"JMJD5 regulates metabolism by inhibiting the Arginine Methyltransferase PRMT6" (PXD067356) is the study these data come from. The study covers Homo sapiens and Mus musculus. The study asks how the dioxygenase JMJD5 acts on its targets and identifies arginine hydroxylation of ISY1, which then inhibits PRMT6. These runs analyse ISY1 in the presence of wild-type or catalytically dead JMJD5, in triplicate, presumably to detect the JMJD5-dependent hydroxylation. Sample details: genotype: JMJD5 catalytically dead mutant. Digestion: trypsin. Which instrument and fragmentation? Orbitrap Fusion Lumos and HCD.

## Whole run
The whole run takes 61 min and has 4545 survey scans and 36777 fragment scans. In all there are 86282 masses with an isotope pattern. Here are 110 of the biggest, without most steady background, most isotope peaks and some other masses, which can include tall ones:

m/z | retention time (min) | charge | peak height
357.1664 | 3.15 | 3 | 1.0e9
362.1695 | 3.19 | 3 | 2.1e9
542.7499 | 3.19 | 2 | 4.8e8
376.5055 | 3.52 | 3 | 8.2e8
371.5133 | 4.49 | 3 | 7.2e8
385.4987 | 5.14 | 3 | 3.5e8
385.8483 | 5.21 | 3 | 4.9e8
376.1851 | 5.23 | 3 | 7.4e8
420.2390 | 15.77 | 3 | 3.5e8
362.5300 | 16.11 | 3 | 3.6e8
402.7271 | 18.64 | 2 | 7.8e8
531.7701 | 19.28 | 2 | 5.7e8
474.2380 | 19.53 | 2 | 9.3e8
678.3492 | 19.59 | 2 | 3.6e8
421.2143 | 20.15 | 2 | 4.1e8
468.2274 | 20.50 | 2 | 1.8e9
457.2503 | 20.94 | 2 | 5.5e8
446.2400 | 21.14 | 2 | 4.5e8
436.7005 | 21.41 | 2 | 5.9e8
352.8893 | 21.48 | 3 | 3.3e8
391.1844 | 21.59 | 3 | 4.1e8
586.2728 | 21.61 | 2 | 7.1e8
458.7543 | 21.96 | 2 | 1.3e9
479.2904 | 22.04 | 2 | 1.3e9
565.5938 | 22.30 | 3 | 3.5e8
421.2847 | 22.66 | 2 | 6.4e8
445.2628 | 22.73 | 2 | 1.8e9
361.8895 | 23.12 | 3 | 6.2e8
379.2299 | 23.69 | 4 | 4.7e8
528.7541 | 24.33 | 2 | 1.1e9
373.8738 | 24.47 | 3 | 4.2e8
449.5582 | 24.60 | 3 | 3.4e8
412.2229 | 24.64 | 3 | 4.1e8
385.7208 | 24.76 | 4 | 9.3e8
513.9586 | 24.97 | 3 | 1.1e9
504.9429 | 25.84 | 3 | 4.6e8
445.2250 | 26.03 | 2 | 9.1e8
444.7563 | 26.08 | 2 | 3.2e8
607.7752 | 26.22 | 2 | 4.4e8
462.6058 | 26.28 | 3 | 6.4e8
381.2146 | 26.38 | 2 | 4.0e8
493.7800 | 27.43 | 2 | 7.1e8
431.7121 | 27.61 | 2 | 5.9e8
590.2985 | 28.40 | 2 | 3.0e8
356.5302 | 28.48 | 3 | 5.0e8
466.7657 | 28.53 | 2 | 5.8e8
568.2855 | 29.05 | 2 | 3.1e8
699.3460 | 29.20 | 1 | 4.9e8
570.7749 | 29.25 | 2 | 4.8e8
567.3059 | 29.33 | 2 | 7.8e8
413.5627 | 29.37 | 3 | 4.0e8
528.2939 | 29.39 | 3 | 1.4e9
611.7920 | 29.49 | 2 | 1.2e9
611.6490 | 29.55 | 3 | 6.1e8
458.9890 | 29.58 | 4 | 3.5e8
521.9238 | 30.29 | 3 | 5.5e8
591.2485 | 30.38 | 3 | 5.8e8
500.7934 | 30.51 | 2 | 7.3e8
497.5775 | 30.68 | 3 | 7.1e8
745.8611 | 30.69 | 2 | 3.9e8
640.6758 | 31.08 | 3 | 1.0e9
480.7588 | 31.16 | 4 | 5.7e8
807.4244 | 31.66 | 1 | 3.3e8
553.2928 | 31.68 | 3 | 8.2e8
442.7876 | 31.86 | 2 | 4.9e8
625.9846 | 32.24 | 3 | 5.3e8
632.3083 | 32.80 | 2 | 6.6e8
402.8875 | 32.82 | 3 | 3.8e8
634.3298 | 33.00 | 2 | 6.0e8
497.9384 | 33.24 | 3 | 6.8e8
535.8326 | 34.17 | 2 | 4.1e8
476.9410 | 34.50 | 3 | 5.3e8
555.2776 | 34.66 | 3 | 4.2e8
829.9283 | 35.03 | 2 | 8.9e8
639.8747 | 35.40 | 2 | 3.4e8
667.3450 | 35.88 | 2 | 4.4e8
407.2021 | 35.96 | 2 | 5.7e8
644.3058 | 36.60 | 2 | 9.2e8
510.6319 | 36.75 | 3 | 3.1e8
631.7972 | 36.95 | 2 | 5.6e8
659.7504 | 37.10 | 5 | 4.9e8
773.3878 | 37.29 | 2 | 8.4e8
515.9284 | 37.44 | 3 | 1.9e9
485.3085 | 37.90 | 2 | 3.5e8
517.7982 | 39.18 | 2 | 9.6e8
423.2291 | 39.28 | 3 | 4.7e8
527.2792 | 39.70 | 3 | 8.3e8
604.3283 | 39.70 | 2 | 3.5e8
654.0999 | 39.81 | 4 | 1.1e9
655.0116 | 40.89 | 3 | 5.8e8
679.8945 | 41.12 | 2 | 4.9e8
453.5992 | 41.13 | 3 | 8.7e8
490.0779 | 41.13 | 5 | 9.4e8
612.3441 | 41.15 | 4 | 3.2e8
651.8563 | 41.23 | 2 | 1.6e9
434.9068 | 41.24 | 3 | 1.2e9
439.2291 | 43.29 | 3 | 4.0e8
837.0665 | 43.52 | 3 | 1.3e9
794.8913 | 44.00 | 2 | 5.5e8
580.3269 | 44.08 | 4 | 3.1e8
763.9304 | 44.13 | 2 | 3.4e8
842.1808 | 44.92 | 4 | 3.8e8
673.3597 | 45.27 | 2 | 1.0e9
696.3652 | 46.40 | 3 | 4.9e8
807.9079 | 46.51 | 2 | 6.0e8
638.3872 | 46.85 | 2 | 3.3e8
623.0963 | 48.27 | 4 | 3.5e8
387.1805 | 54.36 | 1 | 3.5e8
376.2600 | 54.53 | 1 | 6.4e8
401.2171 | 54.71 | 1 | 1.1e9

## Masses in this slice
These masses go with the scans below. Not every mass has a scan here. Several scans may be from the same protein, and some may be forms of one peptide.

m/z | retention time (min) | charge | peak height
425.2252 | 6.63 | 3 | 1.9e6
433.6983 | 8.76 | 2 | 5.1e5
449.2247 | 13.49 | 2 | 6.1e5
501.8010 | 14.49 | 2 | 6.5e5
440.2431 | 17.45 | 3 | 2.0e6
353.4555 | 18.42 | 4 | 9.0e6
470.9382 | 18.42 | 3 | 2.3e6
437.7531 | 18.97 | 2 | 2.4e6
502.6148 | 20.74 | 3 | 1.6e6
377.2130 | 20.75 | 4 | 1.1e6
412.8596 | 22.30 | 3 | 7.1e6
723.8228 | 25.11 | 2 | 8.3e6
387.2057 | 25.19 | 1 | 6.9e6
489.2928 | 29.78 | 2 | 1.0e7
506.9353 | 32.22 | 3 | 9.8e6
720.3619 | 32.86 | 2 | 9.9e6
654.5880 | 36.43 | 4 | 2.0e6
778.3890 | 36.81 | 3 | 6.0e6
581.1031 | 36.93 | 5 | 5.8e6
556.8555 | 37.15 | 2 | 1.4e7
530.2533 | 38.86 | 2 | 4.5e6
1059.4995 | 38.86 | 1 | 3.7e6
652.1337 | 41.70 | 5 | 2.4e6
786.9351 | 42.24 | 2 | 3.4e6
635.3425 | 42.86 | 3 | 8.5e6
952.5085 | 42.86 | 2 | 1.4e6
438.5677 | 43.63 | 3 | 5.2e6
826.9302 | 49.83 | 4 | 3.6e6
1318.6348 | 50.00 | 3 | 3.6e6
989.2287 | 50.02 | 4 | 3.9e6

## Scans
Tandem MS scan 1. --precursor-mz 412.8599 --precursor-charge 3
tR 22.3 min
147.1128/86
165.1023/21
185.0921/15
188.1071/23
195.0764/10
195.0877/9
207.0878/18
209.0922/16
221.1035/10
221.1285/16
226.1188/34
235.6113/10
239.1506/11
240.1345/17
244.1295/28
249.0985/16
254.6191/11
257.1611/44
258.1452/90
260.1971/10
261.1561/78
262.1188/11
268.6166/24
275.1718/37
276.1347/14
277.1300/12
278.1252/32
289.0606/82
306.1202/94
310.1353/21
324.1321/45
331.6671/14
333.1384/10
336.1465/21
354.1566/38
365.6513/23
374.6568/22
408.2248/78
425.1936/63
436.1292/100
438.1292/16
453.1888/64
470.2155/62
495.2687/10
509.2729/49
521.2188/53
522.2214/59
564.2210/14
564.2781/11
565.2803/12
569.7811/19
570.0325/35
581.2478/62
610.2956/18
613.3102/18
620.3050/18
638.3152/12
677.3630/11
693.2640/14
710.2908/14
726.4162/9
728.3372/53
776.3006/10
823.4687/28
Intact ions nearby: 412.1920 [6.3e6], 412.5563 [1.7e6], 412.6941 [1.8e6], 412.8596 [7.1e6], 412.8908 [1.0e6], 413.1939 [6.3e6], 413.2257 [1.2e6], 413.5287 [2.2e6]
Proposed peptide: EGHFQETFNK
Conf.: secure
Matched peaks:
  147.11 y1
  244.13 y2-NH3
  261.16 y2
  306.12 b3-H2O
  324.13 b3
  408.22 y3
  453.19 b4-H2O
  470.22 internal GHFQ
  509.27 y4
  581.25 b5-H2O
  620.31 y5-H2O
  638.32 y5
  710.29 b6-H2O

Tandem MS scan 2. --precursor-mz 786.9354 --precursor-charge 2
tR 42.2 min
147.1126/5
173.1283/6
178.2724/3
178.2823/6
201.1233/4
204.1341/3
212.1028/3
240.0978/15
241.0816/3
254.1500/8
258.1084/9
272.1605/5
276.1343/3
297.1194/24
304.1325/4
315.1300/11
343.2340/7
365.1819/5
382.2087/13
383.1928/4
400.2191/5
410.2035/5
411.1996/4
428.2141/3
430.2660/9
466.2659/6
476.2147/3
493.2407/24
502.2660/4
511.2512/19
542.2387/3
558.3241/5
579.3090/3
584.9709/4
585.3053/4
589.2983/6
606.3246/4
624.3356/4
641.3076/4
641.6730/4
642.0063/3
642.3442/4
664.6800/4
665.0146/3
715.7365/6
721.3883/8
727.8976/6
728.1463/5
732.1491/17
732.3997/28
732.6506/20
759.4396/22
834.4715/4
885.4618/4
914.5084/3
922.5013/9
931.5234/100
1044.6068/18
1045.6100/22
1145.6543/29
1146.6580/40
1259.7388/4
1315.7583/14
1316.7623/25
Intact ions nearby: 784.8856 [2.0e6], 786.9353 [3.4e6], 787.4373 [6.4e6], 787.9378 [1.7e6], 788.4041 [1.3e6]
Proposed peptide: EQGLTLPLYQSPVK
Conf.: secure
Matched peaks:
  147.11 y1
  240.10 b2-H2O
  241.08 b2-NH3
  254.15 internal GLT-H2O
  258.11 b2
  272.16 internal GLT
  297.12 b3-H2O
  315.13 b3
  343.23 y3
  400.22 a4
  410.20 b4-H2O
  428.21 b4
  430.27 y4
  466.27 y8++
  476.21 internal YQSP
  502.27 internal PLYQ
  511.25 b5-H2O
  558.32 y5
  589.30 internal PLYQS
  624.34 b6-H2O
  642.34 b6
  721.39 y6
  834.47 y7
  931.52 y8
  1044.61 y9
  1045.61 y9 iso1
  1145.65 y10
  1146.66 y10 iso1
  1315.76 y12

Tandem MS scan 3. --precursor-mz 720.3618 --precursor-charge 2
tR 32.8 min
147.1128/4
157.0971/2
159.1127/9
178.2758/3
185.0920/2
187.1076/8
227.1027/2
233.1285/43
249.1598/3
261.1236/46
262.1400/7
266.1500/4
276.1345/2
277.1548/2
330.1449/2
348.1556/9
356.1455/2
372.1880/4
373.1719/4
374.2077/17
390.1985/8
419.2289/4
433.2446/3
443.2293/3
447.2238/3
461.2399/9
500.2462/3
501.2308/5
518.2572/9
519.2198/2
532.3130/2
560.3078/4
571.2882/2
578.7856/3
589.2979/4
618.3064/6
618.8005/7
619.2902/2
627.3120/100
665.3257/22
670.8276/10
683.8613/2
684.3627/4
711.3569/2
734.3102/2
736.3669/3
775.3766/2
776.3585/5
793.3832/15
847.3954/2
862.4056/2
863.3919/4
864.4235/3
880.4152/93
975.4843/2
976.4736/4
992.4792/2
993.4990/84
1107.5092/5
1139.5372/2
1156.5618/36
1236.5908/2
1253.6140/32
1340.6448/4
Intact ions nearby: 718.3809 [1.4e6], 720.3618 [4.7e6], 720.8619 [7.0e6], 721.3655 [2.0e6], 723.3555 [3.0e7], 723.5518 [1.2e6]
Proposed peptide: VSPYLSQFQQDK
Conf.: secure
Matched peaks:
  147.11 y1
  157.10 internal SP-CO
  159.11 a2
  185.09 internal SP
  187.11 b2
  233.13 internal PY-CO
  249.16 internal YL-CO
  261.12 internal PY
  262.14 y2
  266.15 b3-H2O
  276.13 internal QF
  277.15 internal YL
  330.14 internal SPY-H2O
  348.16 internal SPY
  372.19 y3-H2O
  373.17 y3-NH3
  374.21 internal PYL
  390.20 y3
  419.23 a4
  447.22 b4
  461.24 internal SPYL
  500.25 y4-H2O
  501.23 y4-NH3
  518.26 y4
  519.22 internal FQQD
  532.31 a5
  560.31 b5
  578.79 y9++
  589.30 internal PYLSQ
  618.31 y10-H2O++
  618.80 y10-NH3++
  627.31 y10++
  665.33 y5
  670.83 y11++
  711.36 prec-H2O++
  736.37 internal PYLSQF
  775.38 y6-H2O
  776.36 y6-NH3
  793.38 y6
  862.41 y7-H2O
  863.39 y7-NH3
  880.42 y7
  975.48 y8-H2O
  976.47 y8-NH3
  993.50 y8
  1139.54 y9-NH3
  1156.56 y9
  1236.59 y10-NH3
  1253.61 y10
  1340.64 y11

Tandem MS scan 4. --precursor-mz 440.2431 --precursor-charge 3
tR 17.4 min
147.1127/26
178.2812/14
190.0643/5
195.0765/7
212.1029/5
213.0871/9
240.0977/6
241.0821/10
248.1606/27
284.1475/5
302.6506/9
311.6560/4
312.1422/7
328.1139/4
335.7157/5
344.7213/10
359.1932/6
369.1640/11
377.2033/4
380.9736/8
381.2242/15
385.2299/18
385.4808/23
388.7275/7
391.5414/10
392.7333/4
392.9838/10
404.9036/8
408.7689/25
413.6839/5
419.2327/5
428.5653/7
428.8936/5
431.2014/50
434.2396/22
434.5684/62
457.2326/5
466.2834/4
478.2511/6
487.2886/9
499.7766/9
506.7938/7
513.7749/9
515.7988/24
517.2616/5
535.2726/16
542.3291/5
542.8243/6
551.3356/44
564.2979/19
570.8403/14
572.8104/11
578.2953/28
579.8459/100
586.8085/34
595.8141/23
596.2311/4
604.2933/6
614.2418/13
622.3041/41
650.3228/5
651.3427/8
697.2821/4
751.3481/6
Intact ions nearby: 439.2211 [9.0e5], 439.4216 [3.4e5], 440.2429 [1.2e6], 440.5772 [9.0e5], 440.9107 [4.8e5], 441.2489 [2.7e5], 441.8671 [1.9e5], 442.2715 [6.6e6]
Proposed peptide: C(cam)GGIDK(me3)RTIEK
Conf.: favoured
Matched peaks:
  147.11 y1
  190.06 a2
  408.77 y6++
  434.24 prec-H2O+++
  434.57 prec-NH3+++
  457.23 b8-NH3++
  466.28 y7++
  513.77 b9-NH3++
  542.33 y9-H2O++
  542.82 y9-NH3++
  551.34 y9++
  570.84 y10-H2O++
  578.30 b10-NH3++
  579.85 y10++
  586.81 b10++

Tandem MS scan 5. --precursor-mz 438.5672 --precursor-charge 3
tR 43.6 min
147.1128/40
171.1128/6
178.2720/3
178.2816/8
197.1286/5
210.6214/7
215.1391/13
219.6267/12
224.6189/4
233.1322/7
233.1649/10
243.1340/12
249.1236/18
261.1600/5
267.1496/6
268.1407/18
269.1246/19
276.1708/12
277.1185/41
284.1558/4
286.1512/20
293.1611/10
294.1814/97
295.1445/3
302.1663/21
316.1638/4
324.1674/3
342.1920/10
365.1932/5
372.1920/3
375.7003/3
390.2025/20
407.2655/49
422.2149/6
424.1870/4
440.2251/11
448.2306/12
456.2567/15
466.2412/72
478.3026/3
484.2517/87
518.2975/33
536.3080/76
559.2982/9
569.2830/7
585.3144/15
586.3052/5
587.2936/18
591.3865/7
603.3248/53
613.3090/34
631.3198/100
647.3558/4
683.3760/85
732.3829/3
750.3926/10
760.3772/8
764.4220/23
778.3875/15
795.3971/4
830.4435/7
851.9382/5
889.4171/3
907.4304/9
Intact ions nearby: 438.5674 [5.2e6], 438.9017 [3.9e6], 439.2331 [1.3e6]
Proposed peptide: ERPTFFEIFK
Conf.: secure
Matched peaks:
  147.11 y1
  215.14 internal EI-CO
  233.16 internal IF-CO
  243.13 internal EI
  249.12 internal TF
  261.16 internal IF
  267.15 internal FF-CO
  268.14 b2-H2O
  269.12 b2-NH3
  276.17 y2-H2O
  277.12 internal FE
  286.15 b2
  294.18 y2
  295.14 internal FF
  316.16 b5++
  342.19 y5++
  365.19 b3-H2O
  372.19 internal FEI-H2O
  390.20 internal FEI
  407.27 y3
  424.19 internal FFE
  456.26 a4
  484.25 b4
  518.30 y4-H2O
  536.31 y4
  603.32 a5
  613.31 b5-H2O
  631.32 b5
  683.38 y5
  750.39 a6
  760.38 b6-H2O
  778.39 b6
  830.44 y6
  889.42 b7-H2O
  907.43 b7

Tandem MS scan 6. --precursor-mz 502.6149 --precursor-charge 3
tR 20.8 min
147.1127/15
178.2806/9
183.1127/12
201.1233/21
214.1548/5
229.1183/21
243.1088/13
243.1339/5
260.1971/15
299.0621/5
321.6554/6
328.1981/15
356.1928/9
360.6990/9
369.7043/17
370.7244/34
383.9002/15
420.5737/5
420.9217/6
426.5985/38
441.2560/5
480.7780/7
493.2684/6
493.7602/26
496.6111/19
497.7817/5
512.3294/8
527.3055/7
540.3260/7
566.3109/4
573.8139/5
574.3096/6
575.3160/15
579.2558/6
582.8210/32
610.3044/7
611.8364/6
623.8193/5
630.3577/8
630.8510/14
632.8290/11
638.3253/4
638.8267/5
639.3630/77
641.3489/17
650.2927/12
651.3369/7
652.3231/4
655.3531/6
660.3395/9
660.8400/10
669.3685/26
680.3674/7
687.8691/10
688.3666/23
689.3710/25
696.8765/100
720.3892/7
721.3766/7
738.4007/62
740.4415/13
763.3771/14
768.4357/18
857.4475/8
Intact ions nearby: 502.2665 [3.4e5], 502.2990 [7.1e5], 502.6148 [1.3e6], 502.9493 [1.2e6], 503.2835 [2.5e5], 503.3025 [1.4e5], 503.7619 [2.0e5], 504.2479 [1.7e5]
Proposed peptide: LDLGRNVPNSRHK
Conf.: secure
Matched peaks:
  147.11 y1
  201.12 a2
  229.12 b2
  360.70 y6-H2O++
  369.70 y6++
  441.26 internal LGRN
  496.61 prec-H2O+++
  527.31 y4
  573.81 y10-H2O++
  574.31 y10-NH3++
  582.82 y10++
  611.84 b11++
  630.36 y11-H2O++
  630.85 y11-NH3++
  639.36 y11++
  641.35 y5
  669.37 b6
  680.37 b12++
  687.87 y12-H2O++
  688.37 y12-NH3++
  696.88 y12++
  720.39 y6-H2O
  721.38 y6-NH3
  738.40 y6
  740.44 a7
  768.44 b7

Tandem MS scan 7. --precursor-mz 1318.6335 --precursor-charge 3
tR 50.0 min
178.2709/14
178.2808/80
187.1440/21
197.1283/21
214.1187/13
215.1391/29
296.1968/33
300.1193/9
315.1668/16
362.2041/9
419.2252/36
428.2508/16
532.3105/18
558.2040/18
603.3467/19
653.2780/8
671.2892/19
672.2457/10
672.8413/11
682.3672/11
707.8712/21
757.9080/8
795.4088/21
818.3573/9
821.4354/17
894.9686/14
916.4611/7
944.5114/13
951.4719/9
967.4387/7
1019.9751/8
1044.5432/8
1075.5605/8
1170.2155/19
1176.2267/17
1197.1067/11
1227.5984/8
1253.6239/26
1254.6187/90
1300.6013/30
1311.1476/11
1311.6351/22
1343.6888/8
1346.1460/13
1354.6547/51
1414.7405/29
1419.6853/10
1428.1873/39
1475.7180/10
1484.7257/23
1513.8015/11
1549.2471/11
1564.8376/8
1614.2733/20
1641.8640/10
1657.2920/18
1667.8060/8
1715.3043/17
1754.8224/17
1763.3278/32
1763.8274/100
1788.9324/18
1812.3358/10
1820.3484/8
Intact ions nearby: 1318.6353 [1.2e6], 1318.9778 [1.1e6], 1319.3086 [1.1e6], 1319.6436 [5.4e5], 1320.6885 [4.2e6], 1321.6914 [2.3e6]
Proposed peptide: ITVNPDSEELFSDNENNFVFQVANERNNLALGNTK picked at isotope +1
Conf.: secure
Matched peaks:
  187.14 a2
  197.13 b2-H2O
  214.12 internal VN
  215.14 b2
  296.20 b3-H2O
  300.12 internal PDS
  315.17 internal TVN
  362.20 y3
  419.23 y4
  428.25 b4
  532.31 y5
  558.20 internal PDSEE
  603.35 y6
  671.29 internal PDSEEL
  707.87 y13++
  821.44 y15++
  894.97 y16++
  944.51 y9
  967.44 b9-H2O
  1227.60 b11-H2O
  1253.62 y22++
  1311.15 y23++
  1343.69 y12
  1346.15 y24-NH3++
  1354.65 y24++
  1414.74 y13
  1419.69 y25-NH3++
  1428.19 y25++
  1475.72 y26-H2O++
  1484.73 y26++
  1513.80 y14
  1549.25 y27++
  1641.86 y15
  1657.29 y29++
  1754.82 y31-NH3++
  1763.33 y31++
  1763.83 y31++ iso1
  1788.93 y16
  1820.35 y32++

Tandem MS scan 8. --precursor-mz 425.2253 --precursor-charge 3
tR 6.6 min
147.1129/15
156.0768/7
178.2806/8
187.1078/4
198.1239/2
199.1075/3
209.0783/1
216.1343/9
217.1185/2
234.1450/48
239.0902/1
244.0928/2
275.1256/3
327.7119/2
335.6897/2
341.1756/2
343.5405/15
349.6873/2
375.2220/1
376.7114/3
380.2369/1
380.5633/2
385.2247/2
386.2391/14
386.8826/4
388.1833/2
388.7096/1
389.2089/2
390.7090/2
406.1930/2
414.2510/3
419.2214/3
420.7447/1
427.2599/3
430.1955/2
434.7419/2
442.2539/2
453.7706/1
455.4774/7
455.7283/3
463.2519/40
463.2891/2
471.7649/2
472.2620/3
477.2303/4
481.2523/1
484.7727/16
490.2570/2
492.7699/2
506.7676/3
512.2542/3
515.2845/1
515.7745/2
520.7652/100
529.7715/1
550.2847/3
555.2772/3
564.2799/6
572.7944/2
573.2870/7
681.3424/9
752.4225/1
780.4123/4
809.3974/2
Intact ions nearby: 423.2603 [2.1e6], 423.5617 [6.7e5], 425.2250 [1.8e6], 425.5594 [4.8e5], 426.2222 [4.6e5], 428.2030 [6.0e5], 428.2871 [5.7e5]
Proposed peptide: DVRRGNVAGDSK
Conf.: secure
Matched peaks:
  147.11 y1
  187.11 a2
  216.13 y2-H2O
  217.12 y2-NH3
  234.15 y2
  244.09 internal AGD
  341.18 b6-NH3++
  349.69 b6++
  386.88 y11+++
  388.18 y4-H2O
  390.71 b7-NH3++
  406.19 y4
  419.22 prec-H2O+++
  434.74 b8++
  463.25 b9++
  477.23 y5
  512.25 b10-NH3++
  520.77 b10++
  555.28 b11-H2O++
  564.28 b11++
  681.34 b6-NH3
  780.41 b7-NH3

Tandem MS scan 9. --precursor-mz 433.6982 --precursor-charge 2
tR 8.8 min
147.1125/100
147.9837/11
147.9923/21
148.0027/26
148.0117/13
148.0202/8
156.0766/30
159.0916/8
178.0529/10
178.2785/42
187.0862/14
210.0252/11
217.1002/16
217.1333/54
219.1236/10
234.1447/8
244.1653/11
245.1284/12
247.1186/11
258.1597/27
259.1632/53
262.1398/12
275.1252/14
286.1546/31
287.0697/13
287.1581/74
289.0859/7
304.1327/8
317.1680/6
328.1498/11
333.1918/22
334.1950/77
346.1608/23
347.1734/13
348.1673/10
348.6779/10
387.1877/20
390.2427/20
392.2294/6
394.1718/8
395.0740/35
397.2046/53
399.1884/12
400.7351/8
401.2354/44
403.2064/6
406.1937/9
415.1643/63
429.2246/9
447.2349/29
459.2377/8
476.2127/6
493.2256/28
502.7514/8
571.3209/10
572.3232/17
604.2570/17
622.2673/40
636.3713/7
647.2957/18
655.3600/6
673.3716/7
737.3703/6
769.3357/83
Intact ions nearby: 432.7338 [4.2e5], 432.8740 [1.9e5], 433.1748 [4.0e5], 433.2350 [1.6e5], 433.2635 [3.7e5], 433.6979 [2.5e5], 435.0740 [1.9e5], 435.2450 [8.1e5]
Proposed peptide: PFESGSDK
Conf.: secure
Matched peaks:
  147.11 y1
  217.13 a2
  245.13 b2
  247.12 y5++
  262.14 y2
  406.19 y4
  493.23 y5
  604.26 y6-H2O
  622.27 y6
  769.34 y7

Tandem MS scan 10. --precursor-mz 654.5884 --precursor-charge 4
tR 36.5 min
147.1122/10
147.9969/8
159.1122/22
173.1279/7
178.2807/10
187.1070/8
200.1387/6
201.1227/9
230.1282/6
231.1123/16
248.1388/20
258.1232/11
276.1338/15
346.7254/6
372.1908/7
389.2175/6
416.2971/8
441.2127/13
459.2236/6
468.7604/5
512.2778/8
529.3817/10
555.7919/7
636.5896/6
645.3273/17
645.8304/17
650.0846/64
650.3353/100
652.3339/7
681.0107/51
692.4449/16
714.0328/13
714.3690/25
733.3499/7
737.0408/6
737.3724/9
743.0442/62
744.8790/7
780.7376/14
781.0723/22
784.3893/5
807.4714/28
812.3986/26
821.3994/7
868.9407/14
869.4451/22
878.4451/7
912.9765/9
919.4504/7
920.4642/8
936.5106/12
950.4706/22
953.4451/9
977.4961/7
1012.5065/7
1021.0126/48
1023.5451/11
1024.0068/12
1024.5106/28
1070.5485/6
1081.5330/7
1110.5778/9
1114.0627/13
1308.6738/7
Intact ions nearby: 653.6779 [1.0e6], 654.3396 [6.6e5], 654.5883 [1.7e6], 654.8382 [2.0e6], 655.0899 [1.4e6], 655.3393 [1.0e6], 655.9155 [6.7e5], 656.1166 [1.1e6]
Proposed peptide: QFISVSESTRTAPTSSEDYLRLK
Conf.: secure
Matched peaks:
  147.11 y1
  159.11 internal SV-CO
  173.13 internal IS-CO
  187.11 internal SV
  200.14 y3-NH3++
  201.12 internal IS
  248.14 a2
  258.12 b2-H2O
  276.13 b2
  346.73 y5++
  372.19 b3-NH3
  389.22 b3
  416.30 y3
  459.22 b4-NH3
  468.76 y7++
  512.28 y8++
  529.38 y4
  555.79 y9++
  645.33 b6-NH3
  650.08 prec-H2O++++
  650.34 prec-NH3++++
  681.01 y18+++
  692.44 y5
  714.03 y19+++
  714.37 y19+++ iso1
  743.04 y20+++
  780.74 y21+++
  781.07 y21+++ iso1
  807.47 y6
  912.98 y16++
  936.51 y7
  953.45 b18-H2O++
  977.50 y17++
  1012.51 y18-NH3++
  1021.01 y18++
  1023.55 y8
  1070.55 y19++
  1110.58 y9
  1114.06 y20++
  1308.67 y11

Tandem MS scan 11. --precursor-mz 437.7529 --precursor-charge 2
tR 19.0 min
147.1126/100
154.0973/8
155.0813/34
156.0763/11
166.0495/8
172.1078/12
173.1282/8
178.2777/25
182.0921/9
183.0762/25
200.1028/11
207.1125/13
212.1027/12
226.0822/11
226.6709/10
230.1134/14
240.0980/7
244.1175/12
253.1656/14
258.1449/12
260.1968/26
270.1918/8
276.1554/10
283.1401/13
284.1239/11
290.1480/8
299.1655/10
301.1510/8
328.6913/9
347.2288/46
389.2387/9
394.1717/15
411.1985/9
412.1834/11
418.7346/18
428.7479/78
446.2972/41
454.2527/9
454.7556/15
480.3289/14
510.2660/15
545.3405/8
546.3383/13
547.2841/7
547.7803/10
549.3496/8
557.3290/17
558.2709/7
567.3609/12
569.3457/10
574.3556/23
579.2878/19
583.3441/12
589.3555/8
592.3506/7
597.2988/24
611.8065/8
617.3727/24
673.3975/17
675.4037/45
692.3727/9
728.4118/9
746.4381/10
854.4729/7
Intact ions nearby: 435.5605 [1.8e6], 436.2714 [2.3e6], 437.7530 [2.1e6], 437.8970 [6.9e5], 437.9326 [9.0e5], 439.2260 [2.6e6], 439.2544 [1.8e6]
Proposed peptide: QATQVSIK
Conf.: secure
Matched peaks:
  147.11 y1
  172.11 a2
  182.09 b2-H2O
  183.08 b2-NH3
  200.10 b2
  212.10 internal TQ-H2O
  230.11 internal TQ
  260.20 y2
  283.14 b3-H2O
  284.12 b3-NH3
  301.15 b3
  347.23 y3
  411.20 b4-H2O
  412.18 b4-NH3
  428.75 prec-H2O++
  446.30 y4
  510.27 b5-H2O
  557.33 y5-NH3
  574.36 y5
  597.30 b6-H2O
  675.40 y6
  746.44 y7

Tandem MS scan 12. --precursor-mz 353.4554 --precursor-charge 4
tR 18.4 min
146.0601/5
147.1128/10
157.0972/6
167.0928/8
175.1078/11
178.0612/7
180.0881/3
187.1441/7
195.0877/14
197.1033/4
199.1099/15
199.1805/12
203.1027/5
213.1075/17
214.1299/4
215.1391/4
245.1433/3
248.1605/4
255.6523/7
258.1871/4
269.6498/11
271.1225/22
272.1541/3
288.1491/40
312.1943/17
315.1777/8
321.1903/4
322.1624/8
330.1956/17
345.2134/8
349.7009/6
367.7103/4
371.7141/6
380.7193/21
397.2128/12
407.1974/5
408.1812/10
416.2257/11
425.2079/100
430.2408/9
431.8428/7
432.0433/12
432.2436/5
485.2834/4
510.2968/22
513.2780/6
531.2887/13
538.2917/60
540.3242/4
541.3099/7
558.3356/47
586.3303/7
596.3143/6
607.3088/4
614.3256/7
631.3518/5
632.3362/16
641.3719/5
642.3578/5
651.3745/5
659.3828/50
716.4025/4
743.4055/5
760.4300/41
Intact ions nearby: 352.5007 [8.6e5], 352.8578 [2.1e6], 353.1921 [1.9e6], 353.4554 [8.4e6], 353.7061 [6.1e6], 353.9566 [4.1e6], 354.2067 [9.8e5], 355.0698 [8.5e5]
Proposed peptide: MRHLITTGRPTK
Conf.: secure
Matched peaks:
  147.11 y1
  175.11 internal TT-CO
  187.14 internal IT-CO
  199.11 internal PT
  203.10 internal TT
  213.11 b3++
  214.13 internal GR
  215.14 internal IT
  248.16 y2
  269.65 b4++
  271.12 b2-NH3
  288.15 b2
  315.18 internal TGR
  321.19 y6-H2O++
  330.20 y6++
  345.21 y3
  367.71 b6-H2O++
  371.71 y7-H2O++
  380.72 y7++
  397.21 a3
  407.20 b3-H2O
  408.18 b3-NH3
  416.23 internal TTGR
  425.21 b3
  510.30 a4
  538.29 b4
  540.32 y5-H2O
  541.31 y5-NH3
  558.34 y5
  641.37 y6-H2O
  642.36 y6-NH3
  651.37 b5
  659.38 y6
  743.41 y7-NH3
  760.43 y7

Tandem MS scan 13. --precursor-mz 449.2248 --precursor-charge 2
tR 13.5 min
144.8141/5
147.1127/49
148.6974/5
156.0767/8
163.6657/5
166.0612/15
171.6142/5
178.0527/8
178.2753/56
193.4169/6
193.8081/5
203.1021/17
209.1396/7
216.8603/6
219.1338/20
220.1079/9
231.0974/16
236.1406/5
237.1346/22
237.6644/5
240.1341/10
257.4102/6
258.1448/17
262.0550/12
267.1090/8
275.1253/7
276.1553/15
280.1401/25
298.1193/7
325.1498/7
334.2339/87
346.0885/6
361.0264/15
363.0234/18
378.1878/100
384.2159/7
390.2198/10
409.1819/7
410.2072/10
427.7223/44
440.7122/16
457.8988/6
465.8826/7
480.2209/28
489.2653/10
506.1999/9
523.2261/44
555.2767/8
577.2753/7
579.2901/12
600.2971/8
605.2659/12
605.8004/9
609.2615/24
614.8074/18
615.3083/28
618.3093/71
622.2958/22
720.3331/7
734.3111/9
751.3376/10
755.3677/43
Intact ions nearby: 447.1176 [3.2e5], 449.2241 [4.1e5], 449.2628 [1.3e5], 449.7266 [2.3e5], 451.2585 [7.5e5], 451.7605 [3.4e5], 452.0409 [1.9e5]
Proposed peptide: (carb)-VHENVEK
Conf.: probable
Matched peaks:
  147.11 y1
  258.14 y2-H2O
  267.11 internal HE
  276.16 y2
  280.14 b2
  378.19 y6++
  409.18 b3
  440.71 prec-NH3++
  480.22 internal HENV
  489.27 y4
  506.20 b4-NH3
  523.23 b4
  600.30 y5-H2O
  605.27 b5-NH3
  618.31 y5
  622.30 b5
  734.31 b6-NH3
  751.34 b6
  755.37 y6

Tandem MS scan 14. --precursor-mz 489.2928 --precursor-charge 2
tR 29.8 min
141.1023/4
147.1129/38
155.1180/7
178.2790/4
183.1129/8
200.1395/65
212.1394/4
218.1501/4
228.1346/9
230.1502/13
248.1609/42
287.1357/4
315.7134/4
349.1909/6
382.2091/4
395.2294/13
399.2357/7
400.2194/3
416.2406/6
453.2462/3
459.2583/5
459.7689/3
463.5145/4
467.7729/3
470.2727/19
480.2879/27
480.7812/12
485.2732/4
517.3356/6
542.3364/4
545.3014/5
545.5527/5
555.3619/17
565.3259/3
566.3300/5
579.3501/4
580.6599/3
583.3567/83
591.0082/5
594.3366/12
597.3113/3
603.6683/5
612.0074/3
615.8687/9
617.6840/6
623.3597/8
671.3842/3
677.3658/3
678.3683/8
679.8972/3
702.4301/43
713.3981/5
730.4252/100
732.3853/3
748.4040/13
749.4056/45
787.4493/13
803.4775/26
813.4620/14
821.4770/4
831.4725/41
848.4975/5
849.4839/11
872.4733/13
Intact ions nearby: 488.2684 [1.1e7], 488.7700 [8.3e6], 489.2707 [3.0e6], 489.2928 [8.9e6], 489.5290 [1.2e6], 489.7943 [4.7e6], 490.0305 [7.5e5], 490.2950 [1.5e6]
Proposed peptide: RLEALFTK
Conf.: secure
Matched peaks:
  147.11 y1
  230.15 y2-H2O
  248.16 y2
  382.21 b3-NH3
  395.23 y3
  399.24 b3
  416.24 b7++
  453.25 b4-NH3
  470.27 b4
  480.29 prec-H2O++
  480.78 prec-NH3++
  555.36 a5
  566.33 b5-NH3
  579.35 y5
  583.36 b5
  702.43 a6
  713.40 b6-NH3
  730.43 b6
  803.48 a7
  813.46 b7-H2O
  821.48 y7
  831.47 b7

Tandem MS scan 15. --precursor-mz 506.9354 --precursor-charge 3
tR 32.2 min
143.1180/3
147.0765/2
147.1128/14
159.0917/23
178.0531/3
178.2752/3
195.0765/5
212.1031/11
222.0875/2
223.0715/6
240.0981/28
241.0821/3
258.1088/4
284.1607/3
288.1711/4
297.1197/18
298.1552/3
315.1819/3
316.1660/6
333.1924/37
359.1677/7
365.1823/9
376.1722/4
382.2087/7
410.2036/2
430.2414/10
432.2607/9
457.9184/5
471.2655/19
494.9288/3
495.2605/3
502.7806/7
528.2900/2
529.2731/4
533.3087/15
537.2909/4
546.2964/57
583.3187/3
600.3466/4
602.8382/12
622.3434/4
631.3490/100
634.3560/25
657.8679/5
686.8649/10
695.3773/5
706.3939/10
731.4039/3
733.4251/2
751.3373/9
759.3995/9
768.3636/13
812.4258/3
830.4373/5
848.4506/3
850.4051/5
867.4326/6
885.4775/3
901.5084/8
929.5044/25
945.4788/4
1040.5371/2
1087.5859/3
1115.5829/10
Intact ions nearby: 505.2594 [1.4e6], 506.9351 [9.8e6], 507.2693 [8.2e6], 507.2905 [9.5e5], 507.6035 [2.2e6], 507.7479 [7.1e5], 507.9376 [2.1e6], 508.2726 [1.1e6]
Proposed peptide: EQGLSRDVTTVWK
Conf.: secure
Matched peaks:
  147.11 y1
  159.09 imm. W
  240.10 b2-H2O
  241.08 b2-NH3
  258.11 b2
  297.12 b3-H2O
  315.18 y2-H2O
  316.17 y2-NH3
  333.19 y2
  359.17 internal SRD
  410.20 b4-H2O
  432.26 y3
  502.78 y8++
  533.31 y4
  537.29 y9-H2O++
  546.30 y9++
  602.84 y10++
  622.34 y11-H2O++
  631.35 y11++
  634.36 y5
  686.86 y12-NH3++
  695.38 y12++
  733.43 y6
  768.36 b7-H2O
  830.44 y7-H2O
  848.45 y7
  867.43 b8-H2O

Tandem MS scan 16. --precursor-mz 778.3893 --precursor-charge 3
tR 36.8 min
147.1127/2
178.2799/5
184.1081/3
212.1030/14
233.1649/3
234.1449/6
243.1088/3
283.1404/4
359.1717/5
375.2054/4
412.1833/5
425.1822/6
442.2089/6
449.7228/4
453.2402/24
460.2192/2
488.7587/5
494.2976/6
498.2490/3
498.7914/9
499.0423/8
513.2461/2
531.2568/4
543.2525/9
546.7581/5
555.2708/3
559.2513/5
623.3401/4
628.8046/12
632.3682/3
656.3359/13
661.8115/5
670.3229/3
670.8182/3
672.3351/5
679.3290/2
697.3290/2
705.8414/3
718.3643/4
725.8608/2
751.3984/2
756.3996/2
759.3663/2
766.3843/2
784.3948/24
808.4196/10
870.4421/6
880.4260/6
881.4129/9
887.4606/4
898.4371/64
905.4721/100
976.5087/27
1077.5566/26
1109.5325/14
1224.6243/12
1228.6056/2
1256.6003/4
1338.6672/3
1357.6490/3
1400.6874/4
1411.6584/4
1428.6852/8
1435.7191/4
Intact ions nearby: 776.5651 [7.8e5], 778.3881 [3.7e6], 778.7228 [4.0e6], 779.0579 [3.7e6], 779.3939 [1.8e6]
Proposed peptide: ERQEIQNPNFTAPGQEFLSK
Conf.: secure
Matched peaks:
  147.11 y1
  184.11 internal NP-CO
  212.10 internal NP
  234.14 y2
  243.11 internal QN
  283.14 internal PGQ
  359.17 internal PNF
  412.18 internal PGQE
  449.72 b7++
  453.24 y8++
  460.22 internal PNFT
  488.76 y9++
  494.30 y4
  498.25 b8++
  531.26 internal PNFTA
  543.25 b4
  546.76 b9-NH3++
  555.27 b9++
  559.25 internal PGQEF
  623.34 y5
  628.80 b10++
  656.34 b5
  670.32 b11-H2O++
  670.82 b11-NH3++
  672.34 internal PGQEFL
  679.33 b11++
  705.84 b12-H2O++
  718.36 y13++
  751.40 y6
  756.40 a6
  766.38 b6-H2O
  784.39 b6
  808.42 y7
  870.44 a7
  880.43 b7-H2O
  881.41 b7-NH3
  887.46 y8-H2O
  898.44 b7
  905.47 y8
  976.51 y9
  1077.56 y10
  1109.53 b9
  1224.62 y11
  1228.61 a10
  1256.60 b10
  1338.67 y12
  1357.65 b11
  1400.69 a12
  1411.66 b12-NH3
  1428.69 b12
  1435.72 y13

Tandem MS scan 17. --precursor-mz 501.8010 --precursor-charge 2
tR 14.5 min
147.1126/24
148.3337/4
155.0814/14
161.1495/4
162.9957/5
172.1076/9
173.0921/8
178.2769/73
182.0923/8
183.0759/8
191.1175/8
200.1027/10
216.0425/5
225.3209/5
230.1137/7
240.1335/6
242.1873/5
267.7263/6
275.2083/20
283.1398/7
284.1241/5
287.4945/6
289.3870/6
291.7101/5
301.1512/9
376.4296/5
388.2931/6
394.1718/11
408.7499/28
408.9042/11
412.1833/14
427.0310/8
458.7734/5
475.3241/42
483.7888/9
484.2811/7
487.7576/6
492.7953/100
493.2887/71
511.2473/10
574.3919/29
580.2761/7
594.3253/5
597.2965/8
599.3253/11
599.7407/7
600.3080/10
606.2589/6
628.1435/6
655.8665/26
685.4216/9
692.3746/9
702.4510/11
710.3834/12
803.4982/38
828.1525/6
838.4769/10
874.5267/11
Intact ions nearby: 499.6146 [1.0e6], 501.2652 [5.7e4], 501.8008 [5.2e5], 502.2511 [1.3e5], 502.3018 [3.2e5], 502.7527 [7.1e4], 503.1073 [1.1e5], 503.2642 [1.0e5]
Relative to scan 11, the neutral mass is about 128.10 Da heavier. The peaks in common include that scan's b2, b3 and y1. Shifted by that mass: that scan's y2 to 388.29 (y3 here), y3 to 475.32 (y4 here), y4 to 574.39 (y5 here), y5 to 702.45 (y6 here), y6 to 803.50 (y7 here).
Proposed peptide: QATQVSIKK
Conf.: secure
Matched peaks:
  147.11 y1
  155.08 internal AT-H2O
  172.11 a2
  173.09 internal AT
  182.09 b2-H2O
  183.08 b2-NH3
  200.10 b2
  230.11 internal TQ
  242.19 internal IK
  275.21 y2
  283.14 b3-H2O
  284.12 b3-NH3
  301.15 b3
  388.29 y3
  412.18 b4-NH3
  475.32 y4
  492.80 prec-H2O++
  493.29 prec-NH3++
  511.25 b5-NH3
  574.39 y5
  597.30 b6-H2O
  685.42 y6-NH3
  702.45 y6
  710.38 b7-H2O
  803.50 y7
  838.48 b8-H2O

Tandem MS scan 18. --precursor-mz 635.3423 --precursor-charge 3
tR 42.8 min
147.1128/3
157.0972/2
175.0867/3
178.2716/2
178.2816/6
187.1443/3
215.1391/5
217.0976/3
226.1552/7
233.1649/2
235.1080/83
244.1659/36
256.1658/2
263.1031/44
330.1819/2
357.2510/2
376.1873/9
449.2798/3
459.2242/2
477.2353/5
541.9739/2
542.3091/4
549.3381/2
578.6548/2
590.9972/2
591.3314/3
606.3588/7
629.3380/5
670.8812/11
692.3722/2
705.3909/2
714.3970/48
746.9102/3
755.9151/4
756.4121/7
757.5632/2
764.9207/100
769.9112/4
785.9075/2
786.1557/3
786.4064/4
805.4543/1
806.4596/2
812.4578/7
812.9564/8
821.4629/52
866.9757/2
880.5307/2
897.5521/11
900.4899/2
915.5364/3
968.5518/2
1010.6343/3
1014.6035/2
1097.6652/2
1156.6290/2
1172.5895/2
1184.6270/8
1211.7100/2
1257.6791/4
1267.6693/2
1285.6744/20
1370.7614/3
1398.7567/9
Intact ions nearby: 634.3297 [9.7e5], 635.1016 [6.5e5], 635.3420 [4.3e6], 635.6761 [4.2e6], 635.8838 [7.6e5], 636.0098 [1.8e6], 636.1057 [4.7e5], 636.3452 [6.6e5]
Proposed peptide: DFLTSENSLPRISSLPK
Conf.: secure
Matched peaks:
  147.11 y1
  187.14 internal LT-CO
  215.14 internal LT
  226.16 y2-H2O
  235.11 a2
  244.17 y2
  263.10 b2
  357.25 y3
  376.19 b3
  449.28 y8++
  459.22 b4-H2O
  477.24 b4
  549.34 y10++
  606.36 y11++
  629.34 prec-H2O+++
  670.88 y12++
  705.39 y13-H2O++
  714.40 y13++
  755.92 y14-H2O++
  756.41 y14-NH3++
  764.92 y14++
  812.46 y15-H2O++
  812.96 y15-NH3++
  821.46 y15++
  880.53 y8-NH3
  897.55 y8
  1010.63 y9
  1097.67 y10
  1211.71 y11

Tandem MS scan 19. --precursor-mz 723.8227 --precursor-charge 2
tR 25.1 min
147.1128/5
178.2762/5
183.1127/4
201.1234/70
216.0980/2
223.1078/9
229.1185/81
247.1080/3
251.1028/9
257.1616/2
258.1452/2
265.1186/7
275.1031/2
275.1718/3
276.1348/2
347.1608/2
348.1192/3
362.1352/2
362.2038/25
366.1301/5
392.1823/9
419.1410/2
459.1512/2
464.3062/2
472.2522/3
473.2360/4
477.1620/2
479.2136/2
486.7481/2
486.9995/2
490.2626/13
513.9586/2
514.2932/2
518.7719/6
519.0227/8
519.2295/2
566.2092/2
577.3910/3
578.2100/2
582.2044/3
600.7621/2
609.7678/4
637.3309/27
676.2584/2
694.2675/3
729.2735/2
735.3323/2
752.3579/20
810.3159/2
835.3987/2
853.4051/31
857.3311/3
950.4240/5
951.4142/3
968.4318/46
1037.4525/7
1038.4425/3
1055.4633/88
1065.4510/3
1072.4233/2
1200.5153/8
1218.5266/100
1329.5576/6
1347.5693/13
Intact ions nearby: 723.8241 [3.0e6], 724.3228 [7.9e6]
Proposed peptide: VEYSDTDFQSQK
Conf.: secure
Matched peaks:
  147.11 y1
  201.12 a2
  216.10 internal QS
  223.11 internal YS-CO
  229.12 b2
  251.10 internal YS
  257.16 y2-H2O
  258.15 y2-NH3
  275.17 y2
  276.13 internal FQ
  348.12 internal YSD-H2O
  362.20 y3
  366.13 internal YSD
  392.18 b3
  419.14 internal SDTD
  472.25 y4-H2O
  473.24 y4-NH3
  479.21 b4
  490.26 y4
  519.23 y9-H2O++
  600.76 y10-H2O++
  609.77 y10++
  637.33 y5
  735.33 y6-NH3
  752.36 y6
  810.32 b7
  835.40 y7-H2O
  853.41 y7
  950.42 y8-H2O
  951.41 y8-NH3
  968.43 y8
  1037.45 y9-H2O
  1038.44 y9-NH3
  1055.46 y9
  1200.52 y10-H2O
  1218.53 y10
  1329.56 y11-H2O
  1347.57 y11

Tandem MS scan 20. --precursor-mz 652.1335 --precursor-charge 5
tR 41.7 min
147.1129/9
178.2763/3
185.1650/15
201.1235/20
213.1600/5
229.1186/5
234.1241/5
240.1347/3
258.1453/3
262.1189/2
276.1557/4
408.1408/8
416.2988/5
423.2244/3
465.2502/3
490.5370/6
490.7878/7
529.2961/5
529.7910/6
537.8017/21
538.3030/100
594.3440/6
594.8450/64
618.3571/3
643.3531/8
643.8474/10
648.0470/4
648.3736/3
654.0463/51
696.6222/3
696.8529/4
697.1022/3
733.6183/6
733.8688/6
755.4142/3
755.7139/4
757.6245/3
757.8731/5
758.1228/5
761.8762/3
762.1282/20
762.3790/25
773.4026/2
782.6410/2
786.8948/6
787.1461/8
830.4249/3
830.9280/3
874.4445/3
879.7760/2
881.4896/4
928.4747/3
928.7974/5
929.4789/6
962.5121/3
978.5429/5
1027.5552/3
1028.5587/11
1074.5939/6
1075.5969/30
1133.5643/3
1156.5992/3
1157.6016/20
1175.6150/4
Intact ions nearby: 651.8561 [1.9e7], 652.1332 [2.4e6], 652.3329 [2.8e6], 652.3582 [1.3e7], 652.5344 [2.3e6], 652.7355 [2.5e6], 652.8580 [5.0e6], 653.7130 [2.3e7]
Proposed peptide: IVNFFDQKPEELHNFSLNSELHSDIRK
Conf.: probable
Matched peaks:
  147.11 y1
  185.17 a2
  213.16 b2
  416.30 y3
  618.36 y5
  755.41 y6
  755.71 y19+++
  773.40 y13++
  830.42 y14++
  830.93 y14++ iso1
Likely also present: DLPGVRELFEK, 2+, precursor 651.86. Ions: b2 229.12, y2 276.16, y3 423.22, b9 1027.56, y9 1074.59, b10 1156.60

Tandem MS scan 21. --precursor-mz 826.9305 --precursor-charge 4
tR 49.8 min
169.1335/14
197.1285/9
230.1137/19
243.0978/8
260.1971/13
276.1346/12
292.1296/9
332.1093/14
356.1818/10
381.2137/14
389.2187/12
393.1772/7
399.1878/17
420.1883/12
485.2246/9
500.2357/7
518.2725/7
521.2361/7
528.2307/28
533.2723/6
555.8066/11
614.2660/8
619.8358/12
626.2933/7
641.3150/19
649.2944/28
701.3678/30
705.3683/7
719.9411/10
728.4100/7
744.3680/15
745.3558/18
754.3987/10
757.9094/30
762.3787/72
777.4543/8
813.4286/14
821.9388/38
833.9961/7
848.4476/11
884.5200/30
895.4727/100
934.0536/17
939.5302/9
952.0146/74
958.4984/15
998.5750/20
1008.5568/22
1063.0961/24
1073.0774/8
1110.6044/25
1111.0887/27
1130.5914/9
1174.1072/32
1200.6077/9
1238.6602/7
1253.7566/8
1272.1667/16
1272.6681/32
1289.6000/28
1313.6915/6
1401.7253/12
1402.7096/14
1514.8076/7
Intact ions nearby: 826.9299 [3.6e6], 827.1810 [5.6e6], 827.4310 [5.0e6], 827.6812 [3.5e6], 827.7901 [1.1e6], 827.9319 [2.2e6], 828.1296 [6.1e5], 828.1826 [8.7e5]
Proposed peptide: TQYQQLPVSDEILFQIYQPREPLHFSK
Conf.: secure
Matched peaks:
  169.13 internal PV-CO
  197.13 internal PV
  230.11 b2
  276.13 internal FQ
  292.13 internal QY
  332.11 internal SDE
  381.21 y3
  389.22 internal LFQ
  393.18 b3
  399.19 internal PVSD
  420.19 internal QYQ
  518.27 y4
  521.24 b4
  528.23 internal PVSDE
  533.27 internal YQQL
  555.81 y9++
  619.84 y10++
  641.32 internal PVSDEI
  649.29 b5
  701.37 y11++
  728.41 y6
  744.37 b6-H2O
  745.36 b6-NH3
  757.91 y12++
  762.38 b6
  813.43 y13-NH3++
  821.94 y13++
  848.45 y21+++
  895.47 y14++
  952.01 y15++
  958.50 b8
  1008.56 y16++
  1073.08 y17++
  1110.60 y9
  1130.59 y18++
  1174.11 y19++
  1238.66 y10
  1272.17 y21++
  1272.67 y21++ iso1
  1289.60 b11
  1401.73 y11
  1514.81 y12

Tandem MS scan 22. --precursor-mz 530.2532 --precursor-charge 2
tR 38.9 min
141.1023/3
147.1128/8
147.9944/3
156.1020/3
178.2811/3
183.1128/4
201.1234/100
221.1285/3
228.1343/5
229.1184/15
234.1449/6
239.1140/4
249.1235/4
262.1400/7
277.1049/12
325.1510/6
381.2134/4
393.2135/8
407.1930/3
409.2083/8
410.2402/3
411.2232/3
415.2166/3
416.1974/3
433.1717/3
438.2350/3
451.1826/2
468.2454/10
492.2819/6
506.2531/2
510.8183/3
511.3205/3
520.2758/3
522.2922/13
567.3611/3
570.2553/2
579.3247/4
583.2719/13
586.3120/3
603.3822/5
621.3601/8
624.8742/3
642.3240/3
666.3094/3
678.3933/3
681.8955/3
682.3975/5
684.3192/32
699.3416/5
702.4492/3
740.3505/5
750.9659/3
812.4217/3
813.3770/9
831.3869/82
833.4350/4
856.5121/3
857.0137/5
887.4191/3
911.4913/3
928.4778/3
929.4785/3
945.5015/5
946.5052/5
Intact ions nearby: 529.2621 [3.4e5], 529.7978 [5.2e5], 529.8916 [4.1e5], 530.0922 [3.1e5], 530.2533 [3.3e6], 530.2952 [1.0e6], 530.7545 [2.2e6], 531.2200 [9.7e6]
Proposed peptide: DIFTDSFSK
Conf.: secure
Matched peaks:
  147.11 y1
  201.12 a2
  221.13 internal FT-CO
  229.12 b2
  234.14 y2
  249.12 internal FT
  381.21 y3
  407.19 y7-H2O++
  416.20 y7++
  451.18 internal FTDS
  468.25 y4
  583.27 y5
  666.31 y6-H2O
  684.32 y6
  813.38 y7-H2O
  831.39 y7

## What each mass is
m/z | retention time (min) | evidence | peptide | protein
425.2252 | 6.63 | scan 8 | DVRRGNVAGDSK | EEF1A1 (or a close relative)
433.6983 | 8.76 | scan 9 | PFESGSDK | BRCA2
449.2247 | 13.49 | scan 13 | (carb)-VHENVEK | BRCA2
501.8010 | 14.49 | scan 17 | QATQVSIKK | BRCA2
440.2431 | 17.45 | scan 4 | C(cam)GGIDK(me3)RTIEK (uncertain) | EEF1A1 (or a close relative), if the peptide is right
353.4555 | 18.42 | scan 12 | MRHLITTGRPTK | BRCA2
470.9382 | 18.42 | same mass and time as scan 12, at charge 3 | MRHLITTGRPTK | BRCA2
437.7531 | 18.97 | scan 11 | QATQVSIK | BRCA2
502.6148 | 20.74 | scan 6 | LDLGRNVPNSRHK | BRCA2
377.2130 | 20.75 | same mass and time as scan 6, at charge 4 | LDLGRNVPNSRHK | BRCA2
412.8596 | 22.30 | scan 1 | EGHFQETFNK | BRCA2
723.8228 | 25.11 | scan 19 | VEYSDTDFQSQK | BRCA2
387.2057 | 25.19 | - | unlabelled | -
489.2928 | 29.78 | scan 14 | RLEALFTK | BRCA2
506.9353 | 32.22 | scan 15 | EQGLSRDVTTVWK | BRCA2
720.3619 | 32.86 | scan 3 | VSPYLSQFQQDK | BRCA2
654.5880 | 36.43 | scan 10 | QFISVSESTRTAPTSSEDYLRLK | BRCA2
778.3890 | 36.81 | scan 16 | ERQEIQNPNFTAPGQEFLSK | BRCA2
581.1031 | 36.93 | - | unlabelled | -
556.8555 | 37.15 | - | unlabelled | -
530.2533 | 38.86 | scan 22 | DIFTDSFSK | BRCA2
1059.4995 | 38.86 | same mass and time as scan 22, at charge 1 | DIFTDSFSK | BRCA2
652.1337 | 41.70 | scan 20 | IVNFFDQKPEELHNFSLNSELHSDIRK | BRCA2
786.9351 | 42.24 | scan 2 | EQGLTLPLYQSPVK | BRCA2
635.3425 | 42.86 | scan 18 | DFLTSENSLPRISSLPK | BRCA2
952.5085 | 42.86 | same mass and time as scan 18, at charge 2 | DFLTSENSLPRISSLPK | BRCA2
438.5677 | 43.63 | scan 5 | ERPTFFEIFK | BRCA2
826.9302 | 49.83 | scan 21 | TQYQQLPVSDEILFQIYQPREPLHFSK | BRCA2
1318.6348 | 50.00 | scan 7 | ITVNPDSEELFSDNENNFVFQVANERNNLALGNTK picked at isotope +1 | BRCA2
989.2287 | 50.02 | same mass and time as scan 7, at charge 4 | ITVNPDSEELFSDNENNFVFQVANERNNLALGNTK picked at isotope +1 | BRCA2

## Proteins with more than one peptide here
- Scans 1, 2, 3, 5, 6, 7, 9, 10, 11, 12, 13, 14, 15, 16, 17, 18, 19, 20, 21 and 22: 20 peptides of Breast cancer type 2 susceptibility protein (BRCA2, P51587). These scans cover residues 7-16, 83-96, 103-115, 375-382, 438-454, 746-757, 873-907, 937-945, 1446-1472, 1639-1645, 1864-1872, 2151-2162, 2340-2359, 2393-2404, 2861-2868, 2959-2971, 3033-3059, 3152-3161 and 3361-3383 of its 3418 residues.